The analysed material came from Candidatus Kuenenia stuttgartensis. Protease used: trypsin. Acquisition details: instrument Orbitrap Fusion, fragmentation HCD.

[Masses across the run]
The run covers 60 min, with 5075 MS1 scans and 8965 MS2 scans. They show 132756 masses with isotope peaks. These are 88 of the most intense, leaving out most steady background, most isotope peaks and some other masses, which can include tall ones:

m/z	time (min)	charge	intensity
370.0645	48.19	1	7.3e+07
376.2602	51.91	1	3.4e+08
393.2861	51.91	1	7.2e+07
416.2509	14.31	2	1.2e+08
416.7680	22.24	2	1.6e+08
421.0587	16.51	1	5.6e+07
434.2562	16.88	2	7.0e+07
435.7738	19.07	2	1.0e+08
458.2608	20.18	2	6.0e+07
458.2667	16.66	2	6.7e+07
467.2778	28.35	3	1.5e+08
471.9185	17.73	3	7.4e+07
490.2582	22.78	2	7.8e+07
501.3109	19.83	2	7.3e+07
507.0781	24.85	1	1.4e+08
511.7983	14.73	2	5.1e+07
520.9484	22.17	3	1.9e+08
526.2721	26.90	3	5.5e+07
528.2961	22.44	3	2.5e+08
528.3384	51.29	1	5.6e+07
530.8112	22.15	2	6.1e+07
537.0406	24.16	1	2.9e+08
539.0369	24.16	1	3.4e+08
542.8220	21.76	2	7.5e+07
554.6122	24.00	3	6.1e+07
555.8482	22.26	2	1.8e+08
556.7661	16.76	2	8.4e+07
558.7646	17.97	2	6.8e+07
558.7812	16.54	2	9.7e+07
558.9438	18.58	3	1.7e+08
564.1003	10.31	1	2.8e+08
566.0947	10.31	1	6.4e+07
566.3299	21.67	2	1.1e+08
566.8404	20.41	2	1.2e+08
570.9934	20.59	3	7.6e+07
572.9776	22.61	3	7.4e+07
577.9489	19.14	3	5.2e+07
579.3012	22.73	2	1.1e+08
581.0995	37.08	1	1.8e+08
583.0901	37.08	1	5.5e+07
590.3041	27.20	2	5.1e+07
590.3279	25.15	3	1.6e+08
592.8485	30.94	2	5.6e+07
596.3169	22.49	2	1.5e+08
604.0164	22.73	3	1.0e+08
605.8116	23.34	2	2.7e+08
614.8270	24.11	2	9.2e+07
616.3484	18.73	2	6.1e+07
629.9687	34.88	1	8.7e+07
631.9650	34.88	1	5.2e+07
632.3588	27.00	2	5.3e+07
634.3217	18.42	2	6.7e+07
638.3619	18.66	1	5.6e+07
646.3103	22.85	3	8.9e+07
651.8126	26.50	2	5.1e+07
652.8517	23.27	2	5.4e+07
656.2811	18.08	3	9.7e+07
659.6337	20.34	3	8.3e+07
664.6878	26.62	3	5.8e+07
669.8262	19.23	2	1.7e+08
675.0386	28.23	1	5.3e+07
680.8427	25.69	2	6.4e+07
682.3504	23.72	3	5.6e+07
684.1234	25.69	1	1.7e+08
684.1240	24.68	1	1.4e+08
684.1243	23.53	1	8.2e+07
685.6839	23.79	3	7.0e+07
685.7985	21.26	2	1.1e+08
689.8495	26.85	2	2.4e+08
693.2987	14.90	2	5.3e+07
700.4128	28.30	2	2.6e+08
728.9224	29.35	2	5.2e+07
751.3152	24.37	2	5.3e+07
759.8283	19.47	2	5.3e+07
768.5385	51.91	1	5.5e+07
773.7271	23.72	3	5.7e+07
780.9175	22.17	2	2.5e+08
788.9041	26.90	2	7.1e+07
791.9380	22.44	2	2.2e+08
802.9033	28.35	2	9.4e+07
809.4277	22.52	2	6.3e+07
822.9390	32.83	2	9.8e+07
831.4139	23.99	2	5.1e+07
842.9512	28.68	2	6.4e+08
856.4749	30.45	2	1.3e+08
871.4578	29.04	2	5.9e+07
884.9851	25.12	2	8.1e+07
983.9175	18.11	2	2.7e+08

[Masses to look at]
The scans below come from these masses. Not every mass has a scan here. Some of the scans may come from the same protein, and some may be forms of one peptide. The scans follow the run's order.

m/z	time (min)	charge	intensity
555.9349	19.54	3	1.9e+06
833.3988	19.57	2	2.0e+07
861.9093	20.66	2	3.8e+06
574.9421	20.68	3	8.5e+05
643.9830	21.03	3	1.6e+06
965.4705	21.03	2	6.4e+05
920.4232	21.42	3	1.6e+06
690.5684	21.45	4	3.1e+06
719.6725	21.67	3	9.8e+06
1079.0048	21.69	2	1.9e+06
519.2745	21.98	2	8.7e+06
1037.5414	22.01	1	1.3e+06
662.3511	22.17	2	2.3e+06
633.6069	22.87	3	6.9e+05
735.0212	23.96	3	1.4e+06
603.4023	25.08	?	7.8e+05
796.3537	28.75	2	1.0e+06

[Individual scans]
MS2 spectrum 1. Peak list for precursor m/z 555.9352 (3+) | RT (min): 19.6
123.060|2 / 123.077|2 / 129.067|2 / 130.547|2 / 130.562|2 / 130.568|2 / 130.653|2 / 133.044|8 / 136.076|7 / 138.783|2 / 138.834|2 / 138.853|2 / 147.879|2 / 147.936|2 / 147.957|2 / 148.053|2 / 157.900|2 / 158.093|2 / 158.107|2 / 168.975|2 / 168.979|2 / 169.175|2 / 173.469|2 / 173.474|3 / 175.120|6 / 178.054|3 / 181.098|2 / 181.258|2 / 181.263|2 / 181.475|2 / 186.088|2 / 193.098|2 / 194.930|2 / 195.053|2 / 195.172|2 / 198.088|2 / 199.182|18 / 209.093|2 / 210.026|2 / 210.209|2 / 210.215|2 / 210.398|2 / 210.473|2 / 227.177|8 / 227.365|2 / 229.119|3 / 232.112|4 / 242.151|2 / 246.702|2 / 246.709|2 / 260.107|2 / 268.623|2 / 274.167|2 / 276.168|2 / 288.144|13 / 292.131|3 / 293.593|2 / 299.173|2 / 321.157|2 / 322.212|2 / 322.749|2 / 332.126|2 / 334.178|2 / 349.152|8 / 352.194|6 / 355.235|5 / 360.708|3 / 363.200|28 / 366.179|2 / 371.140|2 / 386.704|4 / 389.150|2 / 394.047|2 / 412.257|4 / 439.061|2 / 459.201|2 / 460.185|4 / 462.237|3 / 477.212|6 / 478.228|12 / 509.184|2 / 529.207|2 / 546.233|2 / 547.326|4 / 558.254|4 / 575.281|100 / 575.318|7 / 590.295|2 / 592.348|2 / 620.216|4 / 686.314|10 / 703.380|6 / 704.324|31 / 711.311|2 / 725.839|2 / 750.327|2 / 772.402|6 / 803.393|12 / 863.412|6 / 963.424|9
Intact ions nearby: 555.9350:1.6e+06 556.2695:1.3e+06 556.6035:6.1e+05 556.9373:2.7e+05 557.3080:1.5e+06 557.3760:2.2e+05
Peak labels:
  133.044 C(cam) immonium
  136.076 Y immonium
  158.093 y1-NH3
  175.120 y1
  186.088 QG internal
  199.182 a2
  227.177 b2
  229.119 VE internal
  232.112 C(cam)V-CO internal
  242.151 IQ internal
  260.107 C(cam)V internal
  276.168 y2
  288.144 y5(2+)
  292.131 YQ internal
  299.173 IQG internal
  349.152 QGY internal
  355.235 b3
  363.200 y3
  371.140 C(cam)VE-H2O internal
  389.150 C(cam)VE internal
  412.257 b4
  462.237 IQGY internal
  477.212 QGYQ internal
  478.228 y4
  509.184 GYQC(cam) internal
  547.326 a5
  558.254 y5-NH3
  575.281 y5
  575.318 b5
  686.314 y6-H2O
  703.380 b6
  704.324 y6
  711.311 y12-H2O(2+)
  803.393 y7
  863.412 b7
  963.424 y8
Match: IIQGYQC(cam)VEPDSTR [0.99]
Source protein: Hydrazine synthase subunit alpha (kuste2861, Q1Q0T2, Kuenenia stuttgartiensis)

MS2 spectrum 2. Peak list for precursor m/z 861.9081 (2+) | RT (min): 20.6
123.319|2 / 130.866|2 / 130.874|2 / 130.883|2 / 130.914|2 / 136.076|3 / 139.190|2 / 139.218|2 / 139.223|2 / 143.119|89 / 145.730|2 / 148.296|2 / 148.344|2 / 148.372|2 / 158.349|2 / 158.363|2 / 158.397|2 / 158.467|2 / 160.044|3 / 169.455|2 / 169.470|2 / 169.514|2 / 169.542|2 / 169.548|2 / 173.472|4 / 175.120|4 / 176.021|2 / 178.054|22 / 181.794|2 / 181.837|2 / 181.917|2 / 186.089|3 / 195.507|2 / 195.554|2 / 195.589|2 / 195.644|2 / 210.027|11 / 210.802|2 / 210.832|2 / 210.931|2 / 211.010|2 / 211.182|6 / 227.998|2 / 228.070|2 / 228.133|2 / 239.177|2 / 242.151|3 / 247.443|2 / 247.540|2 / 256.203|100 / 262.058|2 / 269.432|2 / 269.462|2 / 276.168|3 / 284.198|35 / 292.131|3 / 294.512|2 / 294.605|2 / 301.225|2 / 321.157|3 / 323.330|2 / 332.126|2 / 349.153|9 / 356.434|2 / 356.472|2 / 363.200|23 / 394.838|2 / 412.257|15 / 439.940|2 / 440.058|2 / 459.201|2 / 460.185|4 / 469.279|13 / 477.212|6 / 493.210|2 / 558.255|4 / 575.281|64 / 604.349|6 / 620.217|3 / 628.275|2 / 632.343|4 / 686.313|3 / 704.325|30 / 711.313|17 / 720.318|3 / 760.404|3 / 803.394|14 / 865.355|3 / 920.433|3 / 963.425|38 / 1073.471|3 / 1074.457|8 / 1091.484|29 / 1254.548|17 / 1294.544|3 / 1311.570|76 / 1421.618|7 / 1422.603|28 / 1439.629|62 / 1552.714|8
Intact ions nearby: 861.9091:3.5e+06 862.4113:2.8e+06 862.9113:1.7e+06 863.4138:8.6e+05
Compared with scan 1, the neutral mass is about 57.02 Da heavier. Shared peaks include scan 1's y1, y2, y3, y5, y6, y7 and y8. Shifted by that mass: scan 1's b2 to 284.198, b3 to 412.257, b4 to 469.279, b5 to 632.343, b6 to 760.404.
Peak labels:
  136.076 Y immonium
  143.119 a1
  175.120 y1
  186.089 QG internal
  242.151 IQ internal
  256.203 a2
  276.168 y2
  284.198 b2
  292.131 YQ internal
  349.153 QGY internal
  363.200 y3
  412.257 b3
  469.279 b4
  477.212 QGYQ internal
  558.255 y5-NH3
  575.281 y5
  604.349 a5
  632.343 b5
  686.313 y6-H2O
  704.325 y6
  711.313 y12-H2O(2+)
  720.318 y12(2+)
  760.404 b6
  803.394 y7
  920.433 b7
  963.425 y8
  1073.471 y9-H2O
  1074.457 y9-NH3
  1091.484 y9
  1254.548 y10
  1294.544 y11-NH3
  1311.570 y11
  1421.618 y12-H2O
  1422.603 y12-NH3
  1439.629 y12
  1552.714 y13
Match: (cam)-IIQGYQC(cam)VEPDSTR [0.85]
Source protein: Hydrazine synthase subunit alpha (kuste2861, Q1Q0T2, Kuenenia stuttgartiensis)

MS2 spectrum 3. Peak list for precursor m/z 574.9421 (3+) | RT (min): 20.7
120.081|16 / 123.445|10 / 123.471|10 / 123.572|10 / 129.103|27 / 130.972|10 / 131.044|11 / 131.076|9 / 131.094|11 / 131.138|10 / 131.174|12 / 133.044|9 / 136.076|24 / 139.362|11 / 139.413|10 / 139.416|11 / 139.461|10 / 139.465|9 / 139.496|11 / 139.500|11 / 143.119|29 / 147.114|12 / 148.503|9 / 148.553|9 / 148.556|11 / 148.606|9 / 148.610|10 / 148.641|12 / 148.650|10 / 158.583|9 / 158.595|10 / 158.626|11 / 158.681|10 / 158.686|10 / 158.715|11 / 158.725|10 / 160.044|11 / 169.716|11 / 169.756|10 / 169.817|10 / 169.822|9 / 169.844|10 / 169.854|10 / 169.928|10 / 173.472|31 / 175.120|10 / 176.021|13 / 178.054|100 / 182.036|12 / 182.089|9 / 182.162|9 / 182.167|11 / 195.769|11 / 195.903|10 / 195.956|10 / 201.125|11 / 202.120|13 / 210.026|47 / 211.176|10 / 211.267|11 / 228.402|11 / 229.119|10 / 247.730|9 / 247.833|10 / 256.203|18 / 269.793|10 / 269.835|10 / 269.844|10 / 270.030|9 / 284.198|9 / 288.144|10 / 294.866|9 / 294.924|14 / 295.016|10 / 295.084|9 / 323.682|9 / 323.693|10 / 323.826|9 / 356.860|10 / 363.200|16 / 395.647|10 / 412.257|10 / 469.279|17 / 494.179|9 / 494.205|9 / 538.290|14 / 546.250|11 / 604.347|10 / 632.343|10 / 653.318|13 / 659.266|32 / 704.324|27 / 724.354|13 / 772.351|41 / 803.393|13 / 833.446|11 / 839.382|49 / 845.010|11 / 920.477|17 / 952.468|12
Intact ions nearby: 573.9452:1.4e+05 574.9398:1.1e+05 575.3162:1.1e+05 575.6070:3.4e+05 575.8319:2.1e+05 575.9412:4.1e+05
Peak labels:
  133.044 C(cam) immonium
  136.076 Y immonium
  143.119 a1
  175.120 y1
  256.203 a2
  284.198 b2
  288.144 y5(2+)
  363.200 y3
  412.257 b3
  469.279 b4
  546.250 y9(2+)
  604.347 a5
  632.343 b5
  704.324 y6
  803.393 y7
Match: (cam)-IIQGYQC(cam)VEPDSTR [0.40]
Source protein: Hydrazine synthase subunit alpha (kuste2861, Q1Q0T2, Kuenenia stuttgartiensis), if the peptide is right

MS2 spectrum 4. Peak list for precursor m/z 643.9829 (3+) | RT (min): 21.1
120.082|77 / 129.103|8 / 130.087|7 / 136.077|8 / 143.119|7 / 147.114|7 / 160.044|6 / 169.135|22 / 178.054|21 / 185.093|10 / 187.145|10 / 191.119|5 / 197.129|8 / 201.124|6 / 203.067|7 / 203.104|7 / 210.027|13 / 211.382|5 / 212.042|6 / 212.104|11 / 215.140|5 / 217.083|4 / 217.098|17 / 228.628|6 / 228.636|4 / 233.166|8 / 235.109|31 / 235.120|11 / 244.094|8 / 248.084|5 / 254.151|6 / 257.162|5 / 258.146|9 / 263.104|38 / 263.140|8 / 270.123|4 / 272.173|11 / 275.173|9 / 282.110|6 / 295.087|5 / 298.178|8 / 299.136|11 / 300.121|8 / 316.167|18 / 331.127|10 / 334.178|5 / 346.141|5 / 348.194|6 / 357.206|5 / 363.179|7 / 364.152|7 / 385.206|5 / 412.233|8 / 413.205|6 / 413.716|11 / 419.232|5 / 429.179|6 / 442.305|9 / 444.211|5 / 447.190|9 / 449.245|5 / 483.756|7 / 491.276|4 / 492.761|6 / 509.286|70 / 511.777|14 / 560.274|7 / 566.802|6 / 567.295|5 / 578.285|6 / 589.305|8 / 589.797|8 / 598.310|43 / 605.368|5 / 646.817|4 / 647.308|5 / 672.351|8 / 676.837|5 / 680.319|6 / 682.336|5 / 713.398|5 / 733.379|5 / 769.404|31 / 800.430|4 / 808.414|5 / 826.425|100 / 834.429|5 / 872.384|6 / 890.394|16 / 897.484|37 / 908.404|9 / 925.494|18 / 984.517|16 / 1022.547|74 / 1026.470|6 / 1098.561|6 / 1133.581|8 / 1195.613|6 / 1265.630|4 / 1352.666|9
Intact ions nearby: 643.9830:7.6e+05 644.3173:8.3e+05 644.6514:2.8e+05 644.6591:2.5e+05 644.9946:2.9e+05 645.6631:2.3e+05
Peak labels:
  120.082 F immonium
  129.103 y1-H2O
  130.087 y1-NH3
  136.077 Y immonium
  147.114 y1
  169.135 PV-CO internal
  185.093 TT-H2O internal
  187.145 TL-CO internal
  197.129 PV internal
  201.124 LS internal
  203.067 SD internal
  203.104 TT internal
  215.140 TL internal
  217.083 DT internal
  235.109 a2
  235.120 PH internal
  244.094 DQ internal
  254.151 PVG internal
  257.162 y2-H2O
  258.146 y2-NH3
  263.104 b2
  275.173 y2
  331.127 SDQ internal
  346.141 b3-H2O
  363.179 PHQ internal
  364.152 b3
  385.206 y6(2+)
  412.233 y3
  413.716 y7(2+)
  444.211 LSDQ internal
  447.190 b4-H2O
  491.276 y4-H2O
  509.286 y4
  511.777 y9(2+)
  560.274 b5-H2O
  567.295 y10-NH3(2+)
  578.285 b5
  647.308 b6-H2O
  672.351 y5
  676.837 y12(2+)
  733.379 y13(2+)
  769.404 y6
  826.425 y7
  834.429 y15(2+)
  890.394 b8-H2O
  908.404 b8
  925.494 y8
  1022.547 y9
  1133.581 y10-NH3
  1265.630 y11
  1352.666 y12
Match: FDTTLSDQPVGPYPHQK [0.99]
Source protein: Hydrazine synthase subunit alpha (kuste2861, Q1Q0T2, Kuenenia stuttgartiensis)

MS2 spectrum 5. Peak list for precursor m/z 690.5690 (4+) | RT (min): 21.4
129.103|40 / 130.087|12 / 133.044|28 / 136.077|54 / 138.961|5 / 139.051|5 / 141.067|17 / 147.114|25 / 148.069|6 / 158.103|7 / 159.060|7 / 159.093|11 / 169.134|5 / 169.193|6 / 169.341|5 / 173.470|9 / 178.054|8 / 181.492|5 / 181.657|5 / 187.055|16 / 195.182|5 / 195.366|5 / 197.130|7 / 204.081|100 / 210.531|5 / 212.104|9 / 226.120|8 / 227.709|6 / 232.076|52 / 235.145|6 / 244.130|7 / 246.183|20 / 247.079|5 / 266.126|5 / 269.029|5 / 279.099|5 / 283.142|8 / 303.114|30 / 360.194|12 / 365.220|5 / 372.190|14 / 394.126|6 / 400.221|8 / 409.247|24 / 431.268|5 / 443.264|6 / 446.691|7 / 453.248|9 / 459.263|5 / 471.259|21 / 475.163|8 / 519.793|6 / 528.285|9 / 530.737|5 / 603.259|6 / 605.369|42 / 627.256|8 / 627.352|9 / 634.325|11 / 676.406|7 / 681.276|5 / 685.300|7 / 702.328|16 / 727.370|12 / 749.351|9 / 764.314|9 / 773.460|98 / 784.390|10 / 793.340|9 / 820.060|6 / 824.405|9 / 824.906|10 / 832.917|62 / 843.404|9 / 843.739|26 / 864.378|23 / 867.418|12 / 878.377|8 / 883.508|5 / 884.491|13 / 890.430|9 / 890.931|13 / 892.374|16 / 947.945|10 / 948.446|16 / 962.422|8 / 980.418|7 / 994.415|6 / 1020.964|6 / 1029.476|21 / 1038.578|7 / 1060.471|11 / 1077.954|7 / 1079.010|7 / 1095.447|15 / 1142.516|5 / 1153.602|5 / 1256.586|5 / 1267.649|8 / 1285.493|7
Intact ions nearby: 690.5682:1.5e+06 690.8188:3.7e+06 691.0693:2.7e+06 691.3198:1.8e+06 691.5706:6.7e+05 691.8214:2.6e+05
Peak labels:
  129.103 y1-H2O
  130.087 y1-NH3
  133.044 a1
  136.077 Y immonium
  147.114 y1
  159.093 W immonium
  169.134 PV-CO internal
  197.130 PV internal
  204.081 a2
  212.104 PN internal
  226.120 QP internal
  232.076 b2
  244.130 DK internal
  246.183 y2
  266.126 HQ internal
  279.099 YD internal
  303.114 b3
  360.194 PVY internal
  365.220 PAPV internal
  372.190 AGDK internal
  394.126 YDD internal
  400.221 GDKV internal
  409.247 y3
  459.263 PVYV internal
  475.163 b5
  519.793 y9(2+)
  528.285 PAPVY internal
  603.259 b6
  605.369 y5
  627.256 PNWND internal
  627.352 PAPVYV internal
  634.325 y11(2+)
  676.406 y6
  685.300 b7-NH3
  702.328 b7
  727.370 y12(2+)
  764.314 PNWNDH internal
  773.460 y7
  784.390 y13(2+)
  824.405 y14-NH3(2+)
  824.906 y14-NH3(2+) M+1
  832.917 y14(2+)
  843.404 y22(3+)
  843.739 y22(3+) M+1
  884.491 y8-NH3
  890.430 y15(2+)
  890.931 y15(2+) M+1
  947.945 y16(2+)
  948.446 y16(2+) M+1
  980.418 b9
  1020.964 y17-NH3(2+)
  1029.476 y17(2+)
  1038.578 y9
  1077.954 b19(2+)
  1079.010 y18(2+)
  1095.447 b10
  1153.602 y10
  1267.649 y11
Match: C(cam)AAGDKVYDDPNWNDHQPAPVYVK [0.99]
Source protein: Hydrazine synthase subunit alpha (kuste2861, Q1Q0T2, Kuenenia stuttgartiensis)

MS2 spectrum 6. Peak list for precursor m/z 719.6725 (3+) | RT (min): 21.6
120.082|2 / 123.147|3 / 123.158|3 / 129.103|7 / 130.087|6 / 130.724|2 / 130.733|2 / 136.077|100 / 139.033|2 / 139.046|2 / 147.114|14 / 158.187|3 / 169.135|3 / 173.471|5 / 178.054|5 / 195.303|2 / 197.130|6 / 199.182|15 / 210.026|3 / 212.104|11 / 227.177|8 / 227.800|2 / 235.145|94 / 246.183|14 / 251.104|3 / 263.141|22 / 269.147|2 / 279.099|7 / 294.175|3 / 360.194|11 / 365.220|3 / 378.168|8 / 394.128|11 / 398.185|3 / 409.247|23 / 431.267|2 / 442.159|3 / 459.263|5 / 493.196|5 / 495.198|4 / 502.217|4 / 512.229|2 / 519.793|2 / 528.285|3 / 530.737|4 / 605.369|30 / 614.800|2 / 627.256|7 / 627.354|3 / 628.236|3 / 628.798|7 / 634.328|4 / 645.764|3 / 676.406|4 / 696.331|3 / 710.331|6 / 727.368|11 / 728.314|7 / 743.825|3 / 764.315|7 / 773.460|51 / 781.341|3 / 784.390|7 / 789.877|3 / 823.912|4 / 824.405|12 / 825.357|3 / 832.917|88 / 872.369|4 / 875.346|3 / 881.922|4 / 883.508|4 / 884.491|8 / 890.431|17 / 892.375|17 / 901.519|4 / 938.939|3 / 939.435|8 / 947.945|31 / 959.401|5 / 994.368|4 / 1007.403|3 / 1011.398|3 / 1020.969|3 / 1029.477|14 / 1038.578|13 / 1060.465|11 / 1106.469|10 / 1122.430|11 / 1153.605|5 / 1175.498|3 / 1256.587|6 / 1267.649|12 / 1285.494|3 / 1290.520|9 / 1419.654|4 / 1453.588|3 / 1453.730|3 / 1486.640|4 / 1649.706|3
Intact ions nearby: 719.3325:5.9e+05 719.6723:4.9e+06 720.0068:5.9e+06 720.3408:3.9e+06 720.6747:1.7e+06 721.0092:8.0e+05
Relative to scan 5, the neutral mass is about 602.25 Da lighter. The peaks in common include scan 5's y11, y11(2+), y12(2+), y13(2+), y14(2+), y15(2+), y16(2+) and y17(2+). Shifted by that mass: scan 5's b9 to 378.168 (b3 here), b10 to 493.196 (b4 here).
Peak labels:
  129.103 y1-H2O
  130.087 y1-NH3
  136.077 Y immonium
  147.114 y1
  169.135 PV-CO internal
  197.130 PV internal
  212.104 PN internal
  235.145 a2
  246.183 y2
  251.104 YD-CO internal
  263.141 b2
  279.099 YD internal
  360.194 PVY internal
  365.220 PAPV internal
  378.168 b3
  394.128 YDD internal
  398.185 PNW internal
  409.247 y3
  442.159 DDPN internal
  459.263 PVYV internal
  493.196 b4
  495.198 NDHQ internal
  512.229 PNWN internal
  519.793 y9(2+)
  528.285 PAPVY internal
  605.369 y5
  627.256 PNWND internal
  627.354 PAPVYV internal
  634.328 y11(2+)
  676.406 y6
  727.368 y12(2+)
  764.315 PNWNDH internal
  773.460 y7
  784.390 y13(2+)
  823.912 y14-H2O(2+)
  824.405 y14-NH3(2+)
  825.357 b14(2+)
  832.917 y14(2+)
  872.369 b7-H2O
  881.922 y15-NH3(2+)
  884.491 y8-NH3
  890.431 y15(2+)
  901.519 y8
  938.939 y16-H2O(2+)
  939.435 y16-NH3(2+)
  947.945 y16(2+)
  1020.969 y17-NH3(2+)
  1029.477 y17(2+)
  1038.578 y9
  1153.605 y10
  1267.649 y11
  1453.730 y12
  1649.706 b14
Match: VYDDPNWNDHQPAPVYVK [0.99]
Source protein: Hydrazine synthase subunit alpha (kuste2861, Q1Q0T2, Kuenenia stuttgartiensis)

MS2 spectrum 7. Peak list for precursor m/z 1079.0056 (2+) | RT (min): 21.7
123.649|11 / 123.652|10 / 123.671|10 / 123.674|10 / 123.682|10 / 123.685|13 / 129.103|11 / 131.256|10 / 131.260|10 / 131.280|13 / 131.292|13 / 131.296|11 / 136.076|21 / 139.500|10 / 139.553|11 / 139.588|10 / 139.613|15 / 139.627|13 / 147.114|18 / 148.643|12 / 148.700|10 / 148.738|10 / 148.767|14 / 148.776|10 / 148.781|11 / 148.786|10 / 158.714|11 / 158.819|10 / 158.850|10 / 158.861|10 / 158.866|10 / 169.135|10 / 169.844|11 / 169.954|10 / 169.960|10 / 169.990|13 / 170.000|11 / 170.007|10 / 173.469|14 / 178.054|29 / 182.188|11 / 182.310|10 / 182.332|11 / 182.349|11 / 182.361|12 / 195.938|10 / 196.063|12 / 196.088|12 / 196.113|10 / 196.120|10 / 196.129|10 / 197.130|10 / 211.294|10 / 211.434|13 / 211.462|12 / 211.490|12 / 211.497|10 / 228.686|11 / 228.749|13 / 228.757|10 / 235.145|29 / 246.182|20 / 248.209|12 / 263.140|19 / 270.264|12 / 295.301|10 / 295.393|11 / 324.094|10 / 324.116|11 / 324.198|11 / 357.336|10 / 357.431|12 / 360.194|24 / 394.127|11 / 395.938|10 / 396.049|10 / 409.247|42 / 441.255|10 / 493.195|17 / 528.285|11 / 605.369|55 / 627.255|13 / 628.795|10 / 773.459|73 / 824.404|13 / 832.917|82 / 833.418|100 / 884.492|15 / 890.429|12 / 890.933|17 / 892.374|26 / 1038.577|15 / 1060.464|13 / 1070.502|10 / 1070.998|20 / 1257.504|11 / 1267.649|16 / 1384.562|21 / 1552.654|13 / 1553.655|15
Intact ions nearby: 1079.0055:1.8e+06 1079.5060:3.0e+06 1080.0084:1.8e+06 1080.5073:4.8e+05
The same neutral mass as scan 6, in a different charge state and at about the same time. Shared peaks include that scan's y2, y3, y5, y7, y9, y11, y14(2+) and y15(2+).
Peak labels:
  129.103 y1-H2O
  136.076 Y immonium
  147.114 y1
  235.145 a2
  246.182 y2
  263.140 b2
  360.194 PVY internal
  394.127 YDD internal
  409.247 y3
  493.195 b4
  528.285 PAPVY internal
  605.369 y5
  627.255 PNWND internal
  773.459 y7
  824.404 y14-NH3(2+)
  832.917 y14(2+)
  833.418 y14(2+) M+1
  884.492 y8-NH3
  890.429 y15(2+)
  890.933 y15(2+) M+1
  1038.577 y9
  1070.502 parent-NH3(2+)
  1070.998 parent-NH3(2+) M+1
  1267.649 y11
  1384.562 b11
  1552.654 b13
  1553.655 b13 M+1
Match: VYDDPNWNDHQPAPVYVK [0.99]
Source protein: Hydrazine synthase subunit alpha (kuste2861, Q1Q0T2, Kuenenia stuttgartiensis)

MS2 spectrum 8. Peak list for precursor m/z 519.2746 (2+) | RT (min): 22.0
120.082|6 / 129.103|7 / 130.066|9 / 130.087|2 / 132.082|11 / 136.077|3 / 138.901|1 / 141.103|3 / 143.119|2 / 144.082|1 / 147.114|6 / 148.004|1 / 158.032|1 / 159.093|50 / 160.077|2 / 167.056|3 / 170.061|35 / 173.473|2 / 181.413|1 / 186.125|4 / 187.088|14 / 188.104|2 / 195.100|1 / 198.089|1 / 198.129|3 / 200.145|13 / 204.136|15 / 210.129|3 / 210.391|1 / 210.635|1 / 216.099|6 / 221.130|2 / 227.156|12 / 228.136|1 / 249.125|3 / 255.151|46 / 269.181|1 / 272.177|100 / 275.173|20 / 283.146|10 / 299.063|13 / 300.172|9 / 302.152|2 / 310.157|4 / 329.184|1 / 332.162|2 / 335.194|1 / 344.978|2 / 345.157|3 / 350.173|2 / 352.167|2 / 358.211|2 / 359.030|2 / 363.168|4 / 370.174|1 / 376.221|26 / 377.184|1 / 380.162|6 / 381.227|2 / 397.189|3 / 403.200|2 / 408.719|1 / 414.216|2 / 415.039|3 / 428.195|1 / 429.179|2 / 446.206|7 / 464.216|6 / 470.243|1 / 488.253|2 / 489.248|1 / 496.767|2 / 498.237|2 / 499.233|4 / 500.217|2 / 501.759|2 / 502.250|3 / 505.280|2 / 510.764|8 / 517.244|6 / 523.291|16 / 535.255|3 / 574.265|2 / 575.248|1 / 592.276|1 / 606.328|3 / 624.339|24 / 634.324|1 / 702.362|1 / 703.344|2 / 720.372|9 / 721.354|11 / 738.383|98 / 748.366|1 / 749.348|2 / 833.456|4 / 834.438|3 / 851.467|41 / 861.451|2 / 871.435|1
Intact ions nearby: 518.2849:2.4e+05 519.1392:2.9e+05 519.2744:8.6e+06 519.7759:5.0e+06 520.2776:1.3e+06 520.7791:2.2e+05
Peak labels:
  120.082 F immonium
  129.103 y1-H2O
  130.087 y1-NH3
  147.114 y1
  159.093 W immonium
  186.125 y2-H2O
  188.104 NT-CO internal
  198.089 NT-H2O internal
  204.136 y2
  216.099 NT internal
  221.130 TF-CO internal
  228.136 IN internal
  249.125 TF internal
  272.177 a2
  275.173 y3
  300.172 b2
  329.184 INT internal
  332.162 TFT-H2O internal
  345.157 NTF-H2O internal
  350.173 TFT internal
  358.211 y4-H2O
  363.168 NTF internal
  376.221 y4
  377.184 FTAG internal
  397.189 b3-NH3
  414.216 b3
  464.216 NTFT internal
  498.237 b4-NH3
  505.280 y5-H2O
  510.764 parent-NH3(2+)
  523.291 y5
  606.328 y6-H2O
  624.339 y6
  720.372 y7-H2O
  721.354 y7-NH3
  738.383 y7
  833.456 y8-H2O
  834.438 y8-NH3
  851.467 y8
Match: WINTFTAGK [0.99]
Source protein: Hydrazine synthase subunit alpha (kuste2861, Q1Q0T2, Kuenenia stuttgartiensis)

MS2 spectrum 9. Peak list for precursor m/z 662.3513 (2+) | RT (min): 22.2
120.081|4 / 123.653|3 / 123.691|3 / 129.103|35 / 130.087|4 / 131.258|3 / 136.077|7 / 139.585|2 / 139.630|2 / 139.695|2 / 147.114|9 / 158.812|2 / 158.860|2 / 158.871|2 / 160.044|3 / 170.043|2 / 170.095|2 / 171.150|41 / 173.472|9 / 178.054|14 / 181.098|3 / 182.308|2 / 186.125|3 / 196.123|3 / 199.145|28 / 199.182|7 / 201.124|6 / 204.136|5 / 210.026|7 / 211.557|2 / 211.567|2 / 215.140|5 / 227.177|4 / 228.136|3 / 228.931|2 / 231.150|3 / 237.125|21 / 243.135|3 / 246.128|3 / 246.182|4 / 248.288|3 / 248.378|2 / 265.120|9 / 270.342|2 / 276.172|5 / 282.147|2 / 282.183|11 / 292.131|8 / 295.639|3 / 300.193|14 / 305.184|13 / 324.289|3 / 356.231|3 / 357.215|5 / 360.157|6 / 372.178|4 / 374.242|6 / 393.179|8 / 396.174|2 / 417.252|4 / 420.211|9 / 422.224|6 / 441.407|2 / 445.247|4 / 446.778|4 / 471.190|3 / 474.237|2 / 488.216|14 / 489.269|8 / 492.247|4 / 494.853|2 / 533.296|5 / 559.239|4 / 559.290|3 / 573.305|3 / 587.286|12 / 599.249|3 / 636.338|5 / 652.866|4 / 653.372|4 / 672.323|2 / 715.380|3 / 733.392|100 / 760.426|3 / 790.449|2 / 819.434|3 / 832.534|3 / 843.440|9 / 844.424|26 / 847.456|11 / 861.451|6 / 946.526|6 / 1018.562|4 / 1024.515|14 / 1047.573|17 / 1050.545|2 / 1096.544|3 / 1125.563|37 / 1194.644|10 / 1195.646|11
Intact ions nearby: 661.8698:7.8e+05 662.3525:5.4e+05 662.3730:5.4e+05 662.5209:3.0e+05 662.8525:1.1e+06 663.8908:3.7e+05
Peak labels:
  120.081 F immonium
  129.103 y1-H2O
  130.087 y1-NH3
  136.077 Y immonium
  147.114 y1
  171.150 a2
  199.145 b2
  201.124 VT internal
  228.136 QV internal
  237.125 TY-CO internal
  246.182 y2
  265.120 TY internal
  282.183 b3-H2O
  292.131 YQ internal
  300.193 b3
  356.231 y3-H2O
  357.215 y3-NH3
  360.157 PFD internal
  374.242 y3
  393.179 TYQ internal
  422.224 y7-H2O(2+)
  445.247 b4-H2O
  488.216 QPFD internal
  489.269 y4
  492.247 VTYQ internal
  573.305 b5-H2O
  587.286 PFDQV internal
  636.338 y5
  715.380 y6-H2O
  733.392 y6
  843.440 y7-H2O
  844.424 y7-NH3
  861.451 y7
  1024.515 y8
  1125.563 y9
Match: VVTYQPFDQVK [0.99]
Source protein: Hydrazine synthase subunit alpha (kuste2861, Q1Q0T2, Kuenenia stuttgartiensis)

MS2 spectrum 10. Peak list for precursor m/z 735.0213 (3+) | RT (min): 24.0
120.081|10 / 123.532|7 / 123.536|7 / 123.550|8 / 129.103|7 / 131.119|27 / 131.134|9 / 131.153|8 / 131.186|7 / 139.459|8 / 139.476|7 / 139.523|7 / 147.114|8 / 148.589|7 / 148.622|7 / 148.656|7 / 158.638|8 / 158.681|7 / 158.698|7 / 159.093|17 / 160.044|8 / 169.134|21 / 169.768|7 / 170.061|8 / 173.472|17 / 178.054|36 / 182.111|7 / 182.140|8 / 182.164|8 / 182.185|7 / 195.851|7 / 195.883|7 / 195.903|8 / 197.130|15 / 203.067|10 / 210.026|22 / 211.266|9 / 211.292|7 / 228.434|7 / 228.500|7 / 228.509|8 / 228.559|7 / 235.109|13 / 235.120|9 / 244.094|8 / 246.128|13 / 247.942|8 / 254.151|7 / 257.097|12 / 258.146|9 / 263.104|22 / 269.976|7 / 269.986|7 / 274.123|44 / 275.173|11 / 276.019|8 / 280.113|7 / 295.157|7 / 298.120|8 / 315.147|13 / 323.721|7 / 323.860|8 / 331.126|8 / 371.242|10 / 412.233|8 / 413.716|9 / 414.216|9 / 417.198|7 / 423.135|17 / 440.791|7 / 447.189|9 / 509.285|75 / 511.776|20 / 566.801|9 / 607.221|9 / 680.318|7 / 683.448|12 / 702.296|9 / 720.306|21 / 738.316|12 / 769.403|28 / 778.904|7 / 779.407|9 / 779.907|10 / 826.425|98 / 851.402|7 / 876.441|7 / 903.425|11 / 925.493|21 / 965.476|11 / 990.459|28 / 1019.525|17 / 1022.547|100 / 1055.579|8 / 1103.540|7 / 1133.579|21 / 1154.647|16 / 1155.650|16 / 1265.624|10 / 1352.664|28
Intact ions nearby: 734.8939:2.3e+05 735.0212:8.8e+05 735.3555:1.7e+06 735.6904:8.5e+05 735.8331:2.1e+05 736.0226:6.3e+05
Relative to scan 4, the neutral mass is about 273.12 Da heavier. Recurring here: that scan's y6, y7, y7(2+), y8, y9, y9(2+), y11 and y12. Shifted by that mass: scan 4's b5 to 851.402 (b7 here).
Peak labels:
  120.081 F immonium
  129.103 y1-H2O
  147.114 y1
  169.134 PV-CO internal
  197.130 PV internal
  203.067 SD internal
  235.109 FD-CO internal
  235.120 PH internal
  244.094 DQ internal
  246.128 a2
  254.151 PVG internal
  258.146 y2-NH3
  263.104 FD internal
  274.123 b2
  275.173 y2
  331.126 SDQ internal
  412.233 y3
  413.716 y7(2+)
  414.216 y7(2+) M+1
  417.198 TLSD internal
  423.135 C(cam)FD internal
  509.285 y4
  511.776 y9(2+)
  720.306 b6-H2O
  738.316 b6
  769.403 y6
  826.425 y7
  851.402 b7
  925.493 y8
  965.476 y17(2+)
  1022.547 y9
  1133.579 y10-NH3
  1265.624 y11
  1352.664 y12
Match: IC(cam)FDTTLSDQPVGPYPHQK [0.99]
Source protein: Hydrazine synthase subunit alpha (kuste2861, Q1Q0T2, Kuenenia stuttgartiensis)

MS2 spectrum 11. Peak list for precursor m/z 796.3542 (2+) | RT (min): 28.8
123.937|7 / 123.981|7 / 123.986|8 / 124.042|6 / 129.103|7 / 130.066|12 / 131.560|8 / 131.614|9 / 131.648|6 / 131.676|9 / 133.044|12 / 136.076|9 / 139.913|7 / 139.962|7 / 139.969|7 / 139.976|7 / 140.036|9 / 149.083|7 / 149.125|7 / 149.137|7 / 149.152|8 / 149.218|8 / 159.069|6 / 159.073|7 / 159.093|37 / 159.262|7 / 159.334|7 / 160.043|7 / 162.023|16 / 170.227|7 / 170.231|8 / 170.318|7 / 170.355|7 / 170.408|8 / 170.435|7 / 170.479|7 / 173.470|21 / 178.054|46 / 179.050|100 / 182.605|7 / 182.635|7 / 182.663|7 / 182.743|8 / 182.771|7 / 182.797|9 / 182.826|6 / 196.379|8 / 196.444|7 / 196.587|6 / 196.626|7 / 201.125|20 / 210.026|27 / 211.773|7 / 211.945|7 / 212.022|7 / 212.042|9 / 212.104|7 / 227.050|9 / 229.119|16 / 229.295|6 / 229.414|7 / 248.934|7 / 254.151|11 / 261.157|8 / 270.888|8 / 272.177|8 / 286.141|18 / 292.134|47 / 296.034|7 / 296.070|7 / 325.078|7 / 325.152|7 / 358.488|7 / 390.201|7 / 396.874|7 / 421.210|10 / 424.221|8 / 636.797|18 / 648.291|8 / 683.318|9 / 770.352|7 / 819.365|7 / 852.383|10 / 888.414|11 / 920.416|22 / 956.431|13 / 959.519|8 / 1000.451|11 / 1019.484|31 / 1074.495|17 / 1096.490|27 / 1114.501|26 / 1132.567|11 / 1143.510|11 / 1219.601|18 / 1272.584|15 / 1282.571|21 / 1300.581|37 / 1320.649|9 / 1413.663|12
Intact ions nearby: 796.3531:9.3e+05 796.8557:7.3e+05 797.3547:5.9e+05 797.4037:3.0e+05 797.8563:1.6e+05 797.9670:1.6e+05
Peak labels:
  133.044 C(cam) immonium
  136.076 Y immonium
  159.093 W immonium
  179.050 y1
  201.125 a2
  229.119 b2
  286.141 b3
  292.134 y2
  683.318 b6
  770.352 b7
  956.431 b8
  1096.490 b10-H2O
  1114.501 b10
  1143.510 y9
  1272.584 a11
  1282.571 b11-H2O
  1300.581 b11
  1413.663 b12
Match: VEGYPHSWGTWIC(cam) [0.99]
Source protein: Hydrazine synthase subunit alpha (kuste2861, Q1Q0T2, Kuenenia stuttgartiensis)

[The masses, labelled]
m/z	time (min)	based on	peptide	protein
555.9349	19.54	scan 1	IIQGYQC(cam)VEPDSTR	kuste2861
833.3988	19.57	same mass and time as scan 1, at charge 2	IIQGYQC(cam)VEPDSTR	kuste2861
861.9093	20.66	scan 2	(cam)-IIQGYQC(cam)VEPDSTR	kuste2861
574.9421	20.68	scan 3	(cam)-IIQGYQC(cam)VEPDSTR (only a guess)	kuste2861, if the peptide is right
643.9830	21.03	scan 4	FDTTLSDQPVGPYPHQK	kuste2861
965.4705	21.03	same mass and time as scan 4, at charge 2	FDTTLSDQPVGPYPHQK	kuste2861
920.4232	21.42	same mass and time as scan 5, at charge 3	C(cam)AAGDKVYDDPNWNDHQPAPVYVK	kuste2861
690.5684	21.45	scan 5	C(cam)AAGDKVYDDPNWNDHQPAPVYVK	kuste2861
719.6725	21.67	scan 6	VYDDPNWNDHQPAPVYVK	kuste2861
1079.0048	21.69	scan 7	VYDDPNWNDHQPAPVYVK	kuste2861
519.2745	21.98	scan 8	WINTFTAGK	kuste2861
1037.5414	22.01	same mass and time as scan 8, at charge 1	WINTFTAGK	kuste2861
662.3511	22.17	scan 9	VVTYQPFDQVK	kuste2861
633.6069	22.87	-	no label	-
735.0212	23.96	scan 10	IC(cam)FDTTLSDQPVGPYPHQK	kuste2861
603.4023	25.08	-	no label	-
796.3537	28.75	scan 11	VEGYPHSWGTWIC(cam)	kuste2861

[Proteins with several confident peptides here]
- Scans 1, 2, 4, 5, 6, 7, 8, 9, 10 and 11: 8 peptides of Hydrazine synthase subunit alpha (kuste2861, Q1Q0T2, Kuenenia stuttgartiensis). These scans cover residues 395-418, 423-431, 437-477 and 491-504 of its 809 residues. Scan 3 may belong here too.